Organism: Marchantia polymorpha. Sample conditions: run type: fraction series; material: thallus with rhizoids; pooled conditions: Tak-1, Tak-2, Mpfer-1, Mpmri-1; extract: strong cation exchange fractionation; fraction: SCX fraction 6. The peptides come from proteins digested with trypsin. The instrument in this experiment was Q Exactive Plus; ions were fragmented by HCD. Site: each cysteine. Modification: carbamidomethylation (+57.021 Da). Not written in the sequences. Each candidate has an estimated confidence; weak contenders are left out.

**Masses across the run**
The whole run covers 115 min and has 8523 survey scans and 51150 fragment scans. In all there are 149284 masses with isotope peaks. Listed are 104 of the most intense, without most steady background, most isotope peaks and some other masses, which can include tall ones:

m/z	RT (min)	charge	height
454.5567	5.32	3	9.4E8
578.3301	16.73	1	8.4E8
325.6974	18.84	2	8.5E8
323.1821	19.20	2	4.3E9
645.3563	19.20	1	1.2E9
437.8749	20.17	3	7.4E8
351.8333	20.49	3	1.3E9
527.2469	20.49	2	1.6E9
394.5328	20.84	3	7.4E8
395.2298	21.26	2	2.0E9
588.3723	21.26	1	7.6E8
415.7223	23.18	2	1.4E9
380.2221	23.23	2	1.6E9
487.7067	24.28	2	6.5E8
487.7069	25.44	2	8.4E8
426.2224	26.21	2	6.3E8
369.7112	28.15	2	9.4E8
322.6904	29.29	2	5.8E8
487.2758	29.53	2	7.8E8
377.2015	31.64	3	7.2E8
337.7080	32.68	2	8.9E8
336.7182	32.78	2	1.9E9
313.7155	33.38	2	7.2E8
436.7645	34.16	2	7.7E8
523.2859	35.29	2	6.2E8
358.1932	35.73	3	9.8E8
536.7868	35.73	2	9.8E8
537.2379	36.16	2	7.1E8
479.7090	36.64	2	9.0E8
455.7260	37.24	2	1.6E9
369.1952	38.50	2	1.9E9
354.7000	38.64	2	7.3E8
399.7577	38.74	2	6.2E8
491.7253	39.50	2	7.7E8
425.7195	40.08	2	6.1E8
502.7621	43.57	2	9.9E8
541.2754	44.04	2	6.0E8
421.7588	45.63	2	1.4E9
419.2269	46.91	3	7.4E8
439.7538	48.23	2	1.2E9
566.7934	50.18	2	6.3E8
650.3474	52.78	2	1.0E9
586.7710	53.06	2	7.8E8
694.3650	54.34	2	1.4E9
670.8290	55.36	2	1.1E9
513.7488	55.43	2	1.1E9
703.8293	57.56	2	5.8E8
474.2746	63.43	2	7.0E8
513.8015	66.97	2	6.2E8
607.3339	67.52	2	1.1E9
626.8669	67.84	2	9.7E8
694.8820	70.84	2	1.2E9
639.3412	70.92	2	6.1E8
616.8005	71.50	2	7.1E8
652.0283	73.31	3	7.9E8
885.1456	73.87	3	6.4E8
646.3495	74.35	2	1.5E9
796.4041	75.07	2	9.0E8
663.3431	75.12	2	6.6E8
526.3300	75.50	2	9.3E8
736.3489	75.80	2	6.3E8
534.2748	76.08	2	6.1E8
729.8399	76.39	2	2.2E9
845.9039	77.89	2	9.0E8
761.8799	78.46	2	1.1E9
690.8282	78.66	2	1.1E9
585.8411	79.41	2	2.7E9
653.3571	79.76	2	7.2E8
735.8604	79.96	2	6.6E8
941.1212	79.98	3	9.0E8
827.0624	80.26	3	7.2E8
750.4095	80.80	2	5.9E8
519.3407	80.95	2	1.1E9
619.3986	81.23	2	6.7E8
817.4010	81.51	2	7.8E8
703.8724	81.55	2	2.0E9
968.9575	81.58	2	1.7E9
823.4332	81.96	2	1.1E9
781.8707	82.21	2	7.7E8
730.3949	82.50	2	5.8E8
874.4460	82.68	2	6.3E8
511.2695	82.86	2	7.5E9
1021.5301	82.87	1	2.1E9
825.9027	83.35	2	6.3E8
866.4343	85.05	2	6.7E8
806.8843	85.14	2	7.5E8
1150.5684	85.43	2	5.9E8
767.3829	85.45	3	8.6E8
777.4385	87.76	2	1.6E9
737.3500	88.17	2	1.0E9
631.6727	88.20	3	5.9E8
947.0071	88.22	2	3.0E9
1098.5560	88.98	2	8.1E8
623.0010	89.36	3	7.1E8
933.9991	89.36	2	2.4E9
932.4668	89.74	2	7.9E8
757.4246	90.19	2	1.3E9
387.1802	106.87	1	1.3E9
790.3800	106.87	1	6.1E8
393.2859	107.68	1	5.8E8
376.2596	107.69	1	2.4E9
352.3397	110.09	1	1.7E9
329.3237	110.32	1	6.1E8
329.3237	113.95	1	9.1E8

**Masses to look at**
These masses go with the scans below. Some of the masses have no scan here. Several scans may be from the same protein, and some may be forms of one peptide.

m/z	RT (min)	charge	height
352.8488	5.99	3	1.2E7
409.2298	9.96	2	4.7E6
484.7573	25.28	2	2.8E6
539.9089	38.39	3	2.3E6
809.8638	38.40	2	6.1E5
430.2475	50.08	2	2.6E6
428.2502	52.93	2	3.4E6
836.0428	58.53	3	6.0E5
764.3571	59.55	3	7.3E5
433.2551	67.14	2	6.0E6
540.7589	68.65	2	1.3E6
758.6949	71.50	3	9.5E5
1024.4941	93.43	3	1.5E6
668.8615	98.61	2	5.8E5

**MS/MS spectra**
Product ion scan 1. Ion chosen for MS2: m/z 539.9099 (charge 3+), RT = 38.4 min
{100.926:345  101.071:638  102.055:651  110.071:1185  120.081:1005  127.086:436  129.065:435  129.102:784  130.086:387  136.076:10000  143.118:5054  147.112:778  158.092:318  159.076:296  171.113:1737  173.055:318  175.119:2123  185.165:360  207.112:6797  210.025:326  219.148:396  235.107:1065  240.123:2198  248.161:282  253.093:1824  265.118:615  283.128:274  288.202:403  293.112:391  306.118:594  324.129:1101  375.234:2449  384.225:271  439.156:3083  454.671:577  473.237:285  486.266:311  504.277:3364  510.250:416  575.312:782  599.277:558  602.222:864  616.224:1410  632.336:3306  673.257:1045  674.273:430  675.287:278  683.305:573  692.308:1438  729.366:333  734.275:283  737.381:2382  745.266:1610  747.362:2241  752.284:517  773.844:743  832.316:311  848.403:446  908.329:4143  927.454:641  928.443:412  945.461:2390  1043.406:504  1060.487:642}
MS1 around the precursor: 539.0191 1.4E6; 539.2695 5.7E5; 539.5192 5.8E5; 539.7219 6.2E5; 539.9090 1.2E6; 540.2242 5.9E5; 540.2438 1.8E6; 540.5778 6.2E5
Peak labels: y1 +R at 175.12, y2 +I at 288.20, y3 +S at 375.23, y4 +E at 504.28, y5 +A at 575.31, y6 +G at 632.34, y7 +D at 747.36, y8 +T at 848.40, y9 +P at 945.46, y9++ at 473.24, y10 +D at 1060.49, y11++ +H at 599.28, y13++ +GE at 692.31, y14++ +Y at 773.84, b2 +AY at 235.11, b6 at 673.26, b10 at 1043.41, y1-NH3 at 158.09, y4-H2O at 486.27, y9-H2O at 927.45, y9-NH3 at 928.44, y13-H2O++ at 683.31, a2 at 207.11, int GA-CO at 101.07, int GA at 129.07, int DG at 173.06, int HD at 253.09, int GEH-H2O at 306.12, int GEH at 324.13, int GEHD at 439.16, immonium E at 102.06, immonium H at 110.07, immonium Y at 136.08
Best match: AYGEHDPTDGAESIR, 99%

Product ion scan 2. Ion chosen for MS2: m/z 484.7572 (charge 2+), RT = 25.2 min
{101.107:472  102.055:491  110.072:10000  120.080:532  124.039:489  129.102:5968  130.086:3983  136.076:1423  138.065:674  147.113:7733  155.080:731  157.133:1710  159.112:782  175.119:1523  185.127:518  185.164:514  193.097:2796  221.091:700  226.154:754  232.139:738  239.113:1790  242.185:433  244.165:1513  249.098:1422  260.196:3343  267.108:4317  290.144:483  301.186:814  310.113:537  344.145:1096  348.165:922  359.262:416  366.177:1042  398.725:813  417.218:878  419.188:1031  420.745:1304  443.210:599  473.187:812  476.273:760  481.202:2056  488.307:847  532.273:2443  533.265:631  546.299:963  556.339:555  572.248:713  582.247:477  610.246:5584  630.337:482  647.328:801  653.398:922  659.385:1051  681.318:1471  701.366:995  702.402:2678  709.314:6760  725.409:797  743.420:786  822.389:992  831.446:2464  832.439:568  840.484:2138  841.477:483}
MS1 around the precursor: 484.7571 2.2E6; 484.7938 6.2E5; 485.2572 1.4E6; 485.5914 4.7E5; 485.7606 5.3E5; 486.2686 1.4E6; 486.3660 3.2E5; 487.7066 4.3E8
Peak labels: y1 +K at 147.11, y2 +I at 260.20, y3 +V at 359.26, y4 +E at 488.31, y6 +VD at 702.40, y7 +E at 831.45, b2 +HE at 267.11, b3 +V at 366.18, b4 +D at 481.20, b5 +E at 610.25, b6 +V at 709.31, y1-H2O at 129.10, y1-NH3 at 130.09, y2-H2O at 242.19, b2-H2O at 249.10, b3-H2O at 348.17, a2 at 239.11, a5 at 582.25, a6 at 681.32, int EVD at 344.15, int VDEV at 443.21, int EVDE at 473.19, immonium K at 101.11, immonium E at 102.06, immonium H at 110.07
Best match: HEVDEVIK, 99%

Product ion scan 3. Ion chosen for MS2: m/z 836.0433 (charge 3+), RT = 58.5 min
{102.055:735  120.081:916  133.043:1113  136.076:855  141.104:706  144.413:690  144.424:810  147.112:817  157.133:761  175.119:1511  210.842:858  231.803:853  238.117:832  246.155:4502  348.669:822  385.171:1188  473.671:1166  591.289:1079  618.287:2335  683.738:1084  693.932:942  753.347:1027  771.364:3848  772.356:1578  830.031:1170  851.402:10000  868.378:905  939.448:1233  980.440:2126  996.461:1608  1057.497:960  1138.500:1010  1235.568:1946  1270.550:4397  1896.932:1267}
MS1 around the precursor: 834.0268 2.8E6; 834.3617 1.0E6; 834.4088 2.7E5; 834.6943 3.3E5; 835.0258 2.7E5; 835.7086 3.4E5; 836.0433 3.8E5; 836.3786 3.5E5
Peak labels: y1 +R at 175.12, y2 +A at 246.16, y5 +VMD at 591.29, y7 +PY at 851.40, y8 +E at 980.44, y10 +GT at 1138.50, y11 +P at 1235.57, y11++ at 618.29, b6 at 771.36, b8 +PA at 939.45, b9 +G at 996.46, b12 +CGG at 1270.55, b6-H2O at 753.35, a1 at 102.06, p-NH3+++ at 830.03, int PGTE at 385.17, immonium C(cam) at 133.04, immonium Y at 136.08
Best match: EINREEPAGCGGPGTEPYVMDAR isolated at M+1, 90%

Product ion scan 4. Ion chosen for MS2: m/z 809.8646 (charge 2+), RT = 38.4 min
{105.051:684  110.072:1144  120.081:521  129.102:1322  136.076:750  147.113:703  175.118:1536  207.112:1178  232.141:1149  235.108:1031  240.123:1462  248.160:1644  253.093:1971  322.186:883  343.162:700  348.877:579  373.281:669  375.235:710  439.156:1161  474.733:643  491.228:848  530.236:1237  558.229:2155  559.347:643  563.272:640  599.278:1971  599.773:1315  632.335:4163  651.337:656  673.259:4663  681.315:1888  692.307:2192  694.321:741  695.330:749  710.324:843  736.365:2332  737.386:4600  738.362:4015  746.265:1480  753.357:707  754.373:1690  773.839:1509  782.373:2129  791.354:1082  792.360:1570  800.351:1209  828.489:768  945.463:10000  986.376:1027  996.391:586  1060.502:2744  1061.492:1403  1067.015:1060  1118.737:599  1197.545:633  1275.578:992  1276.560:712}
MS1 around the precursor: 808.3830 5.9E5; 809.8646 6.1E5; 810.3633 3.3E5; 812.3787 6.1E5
Peak labels: y1 +R at 175.12, y3 +SI at 375.24, y6 +GAE at 632.34, y9 +PTD at 945.46, y10 +D at 1060.50, y11 +H at 1197.55, y11++ at 599.28, y13++ +GE at 692.31, y14++ +Y at 773.84, b2 +AY at 235.11, b5 +GEH at 558.23, b6 +D at 673.26, b9 +PTD at 986.38, a2 at 207.11, a5 at 530.24, p-H2O++ at 800.35, int HD at 253.09, int GEHD at 439.16, immonium H at 110.07, immonium Y at 136.08
Best match: AYGEHDPTDGAESIR isolated at M+1, 99%

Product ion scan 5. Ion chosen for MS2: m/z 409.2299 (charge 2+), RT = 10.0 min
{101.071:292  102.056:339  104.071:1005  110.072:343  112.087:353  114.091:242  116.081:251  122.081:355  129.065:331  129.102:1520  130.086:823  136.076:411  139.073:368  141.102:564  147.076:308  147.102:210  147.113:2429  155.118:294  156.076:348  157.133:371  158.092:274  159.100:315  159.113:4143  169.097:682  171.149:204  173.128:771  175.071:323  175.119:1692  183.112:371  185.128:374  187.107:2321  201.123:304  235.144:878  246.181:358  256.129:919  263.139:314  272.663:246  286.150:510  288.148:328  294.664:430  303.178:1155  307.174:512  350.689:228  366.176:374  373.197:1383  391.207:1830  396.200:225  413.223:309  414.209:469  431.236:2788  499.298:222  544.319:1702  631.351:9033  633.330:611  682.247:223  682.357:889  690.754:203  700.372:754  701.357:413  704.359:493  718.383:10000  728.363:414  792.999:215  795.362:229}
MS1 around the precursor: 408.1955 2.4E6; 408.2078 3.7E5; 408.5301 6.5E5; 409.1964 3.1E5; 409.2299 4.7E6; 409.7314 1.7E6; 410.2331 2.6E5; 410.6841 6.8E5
Peak labels: y1 +R at 175.12, y2 +Q at 303.18, y3 +Q at 431.24, y4 +L at 544.32, y4++ at 272.66, y5 +S at 631.35, y6 +S at 718.38, b2 +VS at 187.11, y1-NH3 at 158.09, y2-NH3 at 286.15, y3-H2O at 413.22, y3-NH3 at 414.21, y5-H2O++ at 307.17, y6-H2O at 700.37, y6-NH3 at 701.36, y6-H2O++ at 350.69, b2-H2O at 169.10, b3-H2O at 256.13, a2 at 159.11, int SS-CO at 147.08, int SL-CO at 173.13, int SS at 175.07, int SL-H2O at 183.11, int SL at 201.12, immonium Q at 101.07, immonium R-NH3 at 112.09
Best match: VSSLQQR, 99%

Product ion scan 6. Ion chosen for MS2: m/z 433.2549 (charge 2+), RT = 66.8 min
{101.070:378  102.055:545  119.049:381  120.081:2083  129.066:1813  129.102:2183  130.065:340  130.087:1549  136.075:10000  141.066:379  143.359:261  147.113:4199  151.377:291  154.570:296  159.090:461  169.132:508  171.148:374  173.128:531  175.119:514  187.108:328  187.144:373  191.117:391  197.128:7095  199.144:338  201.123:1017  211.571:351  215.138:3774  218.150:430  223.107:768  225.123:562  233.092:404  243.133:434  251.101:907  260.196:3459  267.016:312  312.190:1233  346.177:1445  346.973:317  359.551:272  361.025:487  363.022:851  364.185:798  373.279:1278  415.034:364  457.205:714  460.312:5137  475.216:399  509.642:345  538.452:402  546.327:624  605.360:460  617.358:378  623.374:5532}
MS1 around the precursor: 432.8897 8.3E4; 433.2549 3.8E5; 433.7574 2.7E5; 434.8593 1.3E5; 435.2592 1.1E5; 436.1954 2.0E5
Peak labels: y1 +K at 147.11, y2 +L at 260.20, y3 +L at 373.28, y4 +S at 460.31, y5 +Y at 623.37, y5++ at 312.19, b2 +EI at 243.13, y1-H2O at 129.10, y1-NH3 at 130.09, y5-H2O at 605.36, b2-H2O at 225.12, b4-H2O at 475.22, a1 at 102.06, a2 at 215.14, int SL-CO at 173.13, int SL at 201.12, int YS-CO at 223.11, int YS-H2O at 233.09, int YS at 251.10, int IYS-H2O at 346.18, int IYS at 364.19, immonium Y at 136.08
Best match: EIYSLLK, 95%

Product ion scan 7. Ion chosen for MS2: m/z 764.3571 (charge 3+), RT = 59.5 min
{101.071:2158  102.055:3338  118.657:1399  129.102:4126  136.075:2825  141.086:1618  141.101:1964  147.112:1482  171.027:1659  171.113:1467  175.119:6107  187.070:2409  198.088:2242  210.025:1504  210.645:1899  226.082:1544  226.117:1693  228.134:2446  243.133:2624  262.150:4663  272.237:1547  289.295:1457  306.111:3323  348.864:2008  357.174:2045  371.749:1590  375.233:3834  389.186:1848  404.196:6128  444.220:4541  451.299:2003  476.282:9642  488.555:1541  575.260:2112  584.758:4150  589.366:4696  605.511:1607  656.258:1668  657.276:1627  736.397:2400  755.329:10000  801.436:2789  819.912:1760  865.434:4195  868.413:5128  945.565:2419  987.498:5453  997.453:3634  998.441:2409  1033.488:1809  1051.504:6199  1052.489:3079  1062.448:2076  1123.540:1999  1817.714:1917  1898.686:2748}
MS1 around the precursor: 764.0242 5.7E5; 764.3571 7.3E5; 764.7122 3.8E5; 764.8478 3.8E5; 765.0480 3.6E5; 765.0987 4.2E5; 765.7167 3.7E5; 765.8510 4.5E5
Peak labels: y1 +R at 175.12, y2 +S at 262.15, y3 +I at 375.23, y4 +T at 476.28, y5 +I at 589.37, y6 +M[+15.9949] at 736.40, y7 +E at 865.43, y9 +GE at 1051.50, b7 at 656.26, b8 +V at 755.33, b9 +I at 868.41, b10 +E at 997.45, b12++ +NG at 584.76, y9-H2O at 1033.49, int GE at 187.07, int AGV at 228.13, int IE at 243.13, int IEN at 357.17, immonium E at 102.06
Best match: SSTDHAGVIENGAGEEM[+15.9949]ITISR isolated at M+1, 90%; or SSTDHAGVIEN[+0.9840]GAGEEM[+15.9949]ITISR, 5%

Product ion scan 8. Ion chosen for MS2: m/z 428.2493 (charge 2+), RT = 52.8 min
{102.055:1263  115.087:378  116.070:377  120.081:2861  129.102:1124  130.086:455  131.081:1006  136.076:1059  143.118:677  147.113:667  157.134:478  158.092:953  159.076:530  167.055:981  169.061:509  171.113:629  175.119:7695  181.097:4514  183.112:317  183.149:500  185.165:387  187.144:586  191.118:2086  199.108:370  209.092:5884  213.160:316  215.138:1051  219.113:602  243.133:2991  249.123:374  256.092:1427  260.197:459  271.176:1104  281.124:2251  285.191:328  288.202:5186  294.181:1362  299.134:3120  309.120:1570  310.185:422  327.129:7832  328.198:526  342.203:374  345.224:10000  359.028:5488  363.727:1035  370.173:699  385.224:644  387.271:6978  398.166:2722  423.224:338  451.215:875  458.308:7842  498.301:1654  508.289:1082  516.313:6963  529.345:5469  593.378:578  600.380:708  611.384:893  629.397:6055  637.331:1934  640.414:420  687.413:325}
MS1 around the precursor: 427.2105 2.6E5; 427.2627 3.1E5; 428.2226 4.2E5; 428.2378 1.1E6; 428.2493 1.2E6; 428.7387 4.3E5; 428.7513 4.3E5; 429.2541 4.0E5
Peak labels: y1 +R at 175.12, y2 +L at 288.20, y3 +V at 387.27, y4 +E at 516.31, y5 +L at 629.40, y6++ +P at 363.73, y1-NH3 at 158.09, y2-NH3 at 271.18, y4-H2O at 498.30, y5-H2O at 611.38, b2-H2O at 209.09, b4-H2O at 451.22, a1 at 102.06, a2 at 199.11, int LEV at 342.20
Best match: EPLEVLR, 99%

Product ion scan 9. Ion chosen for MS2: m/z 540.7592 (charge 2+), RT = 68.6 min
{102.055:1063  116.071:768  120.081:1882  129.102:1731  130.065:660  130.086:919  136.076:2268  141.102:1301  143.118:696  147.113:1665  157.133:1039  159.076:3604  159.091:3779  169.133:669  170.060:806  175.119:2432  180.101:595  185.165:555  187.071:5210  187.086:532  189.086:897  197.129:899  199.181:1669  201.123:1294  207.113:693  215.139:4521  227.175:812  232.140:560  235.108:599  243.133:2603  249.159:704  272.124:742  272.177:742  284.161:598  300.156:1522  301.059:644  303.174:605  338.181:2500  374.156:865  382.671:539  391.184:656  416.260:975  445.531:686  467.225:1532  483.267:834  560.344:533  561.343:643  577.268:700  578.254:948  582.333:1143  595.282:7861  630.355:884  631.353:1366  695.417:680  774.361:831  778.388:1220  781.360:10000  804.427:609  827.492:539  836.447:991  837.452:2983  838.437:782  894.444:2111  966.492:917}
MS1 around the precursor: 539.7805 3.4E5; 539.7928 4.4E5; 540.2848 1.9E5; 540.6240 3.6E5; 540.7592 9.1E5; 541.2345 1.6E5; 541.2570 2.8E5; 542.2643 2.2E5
Peak labels: y1 +R at 175.12, y2 +Y at 338.18, y3 +E at 467.23, y4 +Q at 595.28, y5 +W at 781.36, y5++ at 391.18, y6 +L at 894.44, b2 +DA at 187.07, b3 +L at 300.16, y4-H2O at 577.27, y4-NH3 at 578.25, y5-NH3++ at 382.67, a2 at 159.08, immonium E at 102.06, immonium Y at 136.08, immonium W at 159.09
Best match: DALWQEYR, 99%

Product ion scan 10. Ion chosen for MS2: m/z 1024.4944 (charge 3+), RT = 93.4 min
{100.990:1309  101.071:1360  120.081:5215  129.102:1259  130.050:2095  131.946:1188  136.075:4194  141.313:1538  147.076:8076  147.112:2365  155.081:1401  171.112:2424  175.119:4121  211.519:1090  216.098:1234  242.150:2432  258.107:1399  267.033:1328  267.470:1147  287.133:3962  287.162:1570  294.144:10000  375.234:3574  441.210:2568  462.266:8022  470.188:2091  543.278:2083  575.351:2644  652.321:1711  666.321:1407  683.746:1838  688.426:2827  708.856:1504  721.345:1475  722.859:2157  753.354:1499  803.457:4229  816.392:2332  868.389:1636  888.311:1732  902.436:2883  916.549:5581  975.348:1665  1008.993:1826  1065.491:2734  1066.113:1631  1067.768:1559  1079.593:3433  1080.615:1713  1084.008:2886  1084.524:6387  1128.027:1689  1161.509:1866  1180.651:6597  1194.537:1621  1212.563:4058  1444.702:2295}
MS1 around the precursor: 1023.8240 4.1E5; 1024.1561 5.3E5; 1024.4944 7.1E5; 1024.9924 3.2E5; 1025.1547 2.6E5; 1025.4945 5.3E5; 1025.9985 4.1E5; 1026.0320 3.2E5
Peak labels: y1 +R at 175.12, y3 +TV at 375.23, y4 +S at 462.27, y5 +L at 575.35, y6 +L at 688.43, y7 +D at 803.46, y8 +L at 916.55, y9 +Y at 1079.59, y10 +T at 1180.65, y20++ at 1084.01, b2 +LQ at 242.15, b7 at 816.39, int PGEGE at 470.19, immonium Q at 101.07, immonium Y at 136.08
Best match: LQEQSMVSPGEGESTDDVTYLDLLSTVR isolated at M+2, 90%

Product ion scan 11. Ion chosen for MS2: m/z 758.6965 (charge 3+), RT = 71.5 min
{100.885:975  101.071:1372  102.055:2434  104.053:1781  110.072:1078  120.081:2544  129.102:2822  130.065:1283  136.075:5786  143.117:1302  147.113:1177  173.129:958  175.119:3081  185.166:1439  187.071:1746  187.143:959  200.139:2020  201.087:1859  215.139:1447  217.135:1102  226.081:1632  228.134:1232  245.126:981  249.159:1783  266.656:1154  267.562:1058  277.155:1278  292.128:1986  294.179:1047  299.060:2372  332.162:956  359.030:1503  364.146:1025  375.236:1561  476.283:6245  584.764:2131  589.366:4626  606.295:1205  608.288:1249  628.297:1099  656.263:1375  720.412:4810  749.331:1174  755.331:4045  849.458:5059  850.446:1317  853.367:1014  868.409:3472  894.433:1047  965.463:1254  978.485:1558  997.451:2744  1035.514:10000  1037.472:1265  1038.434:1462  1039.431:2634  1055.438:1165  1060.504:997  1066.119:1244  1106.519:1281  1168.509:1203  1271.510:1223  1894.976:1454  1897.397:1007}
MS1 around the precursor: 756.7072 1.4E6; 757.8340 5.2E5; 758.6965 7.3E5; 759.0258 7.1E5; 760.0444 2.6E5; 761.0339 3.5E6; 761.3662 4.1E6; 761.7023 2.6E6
Peak labels: y1 +R at 175.12, y3 +IS at 375.24, y4 +T at 476.28, y5 +I at 589.37, y6 +M at 720.41, y7 +E at 849.46, y8 +E at 978.49, y9 +G at 1035.51, b7 at 656.26, b8 +V at 755.33, b9 +I at 868.41, b10 +E at 997.45, b12 +NG at 1168.51, b12++ at 584.76, y2-NH3 at 245.13, int GE at 187.07, int IT-CO at 187.14, int IT at 215.14, int AGV at 228.13, immonium E at 102.06, immonium M at 104.05, immonium H at 110.07
Best match: SSTDHAGVIENGAGEEMITISR, 99%

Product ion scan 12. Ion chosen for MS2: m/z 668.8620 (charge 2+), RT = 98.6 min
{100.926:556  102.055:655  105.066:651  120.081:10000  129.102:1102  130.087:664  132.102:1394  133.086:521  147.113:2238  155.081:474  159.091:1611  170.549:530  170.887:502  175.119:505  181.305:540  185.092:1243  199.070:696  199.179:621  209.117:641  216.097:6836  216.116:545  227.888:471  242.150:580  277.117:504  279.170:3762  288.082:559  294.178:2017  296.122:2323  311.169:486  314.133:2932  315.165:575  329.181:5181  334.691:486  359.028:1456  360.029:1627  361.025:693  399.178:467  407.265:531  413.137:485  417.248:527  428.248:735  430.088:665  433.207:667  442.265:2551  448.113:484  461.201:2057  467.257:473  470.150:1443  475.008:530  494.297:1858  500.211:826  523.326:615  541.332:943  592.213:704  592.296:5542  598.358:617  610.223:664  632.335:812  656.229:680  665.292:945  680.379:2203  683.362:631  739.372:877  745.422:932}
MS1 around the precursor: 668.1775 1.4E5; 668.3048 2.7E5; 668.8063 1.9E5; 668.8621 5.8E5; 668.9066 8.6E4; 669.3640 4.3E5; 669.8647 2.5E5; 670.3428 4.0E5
Peak labels: y1 +L at 132.10, y2 +F at 279.17, y5 +PSE at 592.30, y6 +F at 739.37, b2 +SQ at 216.10, b3 +I at 329.18, b4 +L at 442.27, b5 +V at 541.33, b6 +G at 598.36, b7 +F at 745.42, b2-NH3 at 199.07, b3-H2O at 311.17, b5-H2O at 523.33, int PS at 185.09, int QI at 242.15, int EF at 277.12, int PSE-H2O at 296.12, int PSE at 314.13, int LVGF at 417.25, int FPSE at 461.20, immonium E at 102.06, immonium F at 120.08
Best match: SQILVGFPSEFL, 99%

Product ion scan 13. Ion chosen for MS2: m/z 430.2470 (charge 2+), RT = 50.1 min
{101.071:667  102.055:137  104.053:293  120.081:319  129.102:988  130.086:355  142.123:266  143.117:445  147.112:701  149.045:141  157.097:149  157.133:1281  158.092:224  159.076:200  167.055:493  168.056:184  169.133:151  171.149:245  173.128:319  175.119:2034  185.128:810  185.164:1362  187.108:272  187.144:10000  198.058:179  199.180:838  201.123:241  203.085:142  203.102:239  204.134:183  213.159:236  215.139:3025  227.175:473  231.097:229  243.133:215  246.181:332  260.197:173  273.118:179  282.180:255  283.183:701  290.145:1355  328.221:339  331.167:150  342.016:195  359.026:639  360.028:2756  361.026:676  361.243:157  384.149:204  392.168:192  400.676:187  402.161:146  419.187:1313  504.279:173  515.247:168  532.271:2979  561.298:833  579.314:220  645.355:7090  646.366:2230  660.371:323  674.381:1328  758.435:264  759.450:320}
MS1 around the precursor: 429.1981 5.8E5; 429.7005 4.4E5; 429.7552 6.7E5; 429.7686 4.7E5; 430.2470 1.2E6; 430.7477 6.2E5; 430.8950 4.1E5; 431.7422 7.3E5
Peak labels: y1 +R at 175.12, y2 +D at 290.15, y3 +E at 419.19, y4 +L at 532.27, y5 +L at 645.36, y6 +L at 758.44, b2 +TL at 215.14, b3 +L at 328.22, y1-NH3 at 158.09, y2-NH3 at 273.12, y3-NH3 at 402.16, y4-NH3 at 515.25, a2 at 187.14, int LL-CO at 199.18, int LL at 227.18, int LE at 243.13, immonium E at 102.06
Best match: TLLLEDR, 99%

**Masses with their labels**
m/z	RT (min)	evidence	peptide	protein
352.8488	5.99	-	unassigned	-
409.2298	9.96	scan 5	VSSLQQR	Nuclear pore complex protein Nup205 (A0A176WBF7)
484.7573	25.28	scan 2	HEVDEVIK	Nuclear pore complex protein Nup205 (A0A176WBF7)
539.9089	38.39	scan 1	AYGEHDPTDGAESIR	Nuclear pore complex protein Nup205 (A0A176WBF7)
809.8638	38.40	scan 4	AYGEHDPTDGAESIR isolated at M+1	Nuclear pore complex protein Nup205 (A0A176WBF7)
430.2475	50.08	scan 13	TLLLEDR	Nuclear pore complex protein Nup205 (A0A176WBF7)
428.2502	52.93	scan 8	EPLEVLR	Nuclear pore complex protein Nup205 (A0A176WBF7)
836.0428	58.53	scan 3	EINREEPAGCGGPGTEPYVMDAR isolated at M+1	Nuclear pore complex protein Nup205 (A0A176WBF7)
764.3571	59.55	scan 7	SSTDHAGVIENGAGEEM[+15.9949]ITISR isolated at M+1	Nuclear pore complex protein Nup205 (A0A176WBF7)
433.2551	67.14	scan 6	EIYSLLK	Nuclear pore complex protein Nup205 (A0A176WBF7)
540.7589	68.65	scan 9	DALWQEYR	Nuclear pore complex protein Nup205 (A0A176WBF7)
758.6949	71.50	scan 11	SSTDHAGVIENGAGEEMITISR	Nuclear pore complex protein Nup205 (A0A176WBF7)
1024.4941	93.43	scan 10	LQEQSMVSPGEGESTDDVTYLDLLSTVR isolated at M+2	Nuclear pore complex protein Nup205 (A0A176WBF7)
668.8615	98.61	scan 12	SQILVGFPSEFL	Nuclear pore complex protein Nup205 (A0A176WBF7)

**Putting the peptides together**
- Scans 1, 2, 3, 4, 5, 6, 7, 8, 9, 10, 11, 12 and 13: 11 peptides of Nuclear pore complex protein Nup205 (AXG93_977s1120, A0A176WBF7). These scans cover residues 110-116, 176-198, 235-241, 736-757, 1036-1042, 1170-1177, 1283-1310, 1366-1372, 1760-1782 and 1888-1899 of its 1899 residues.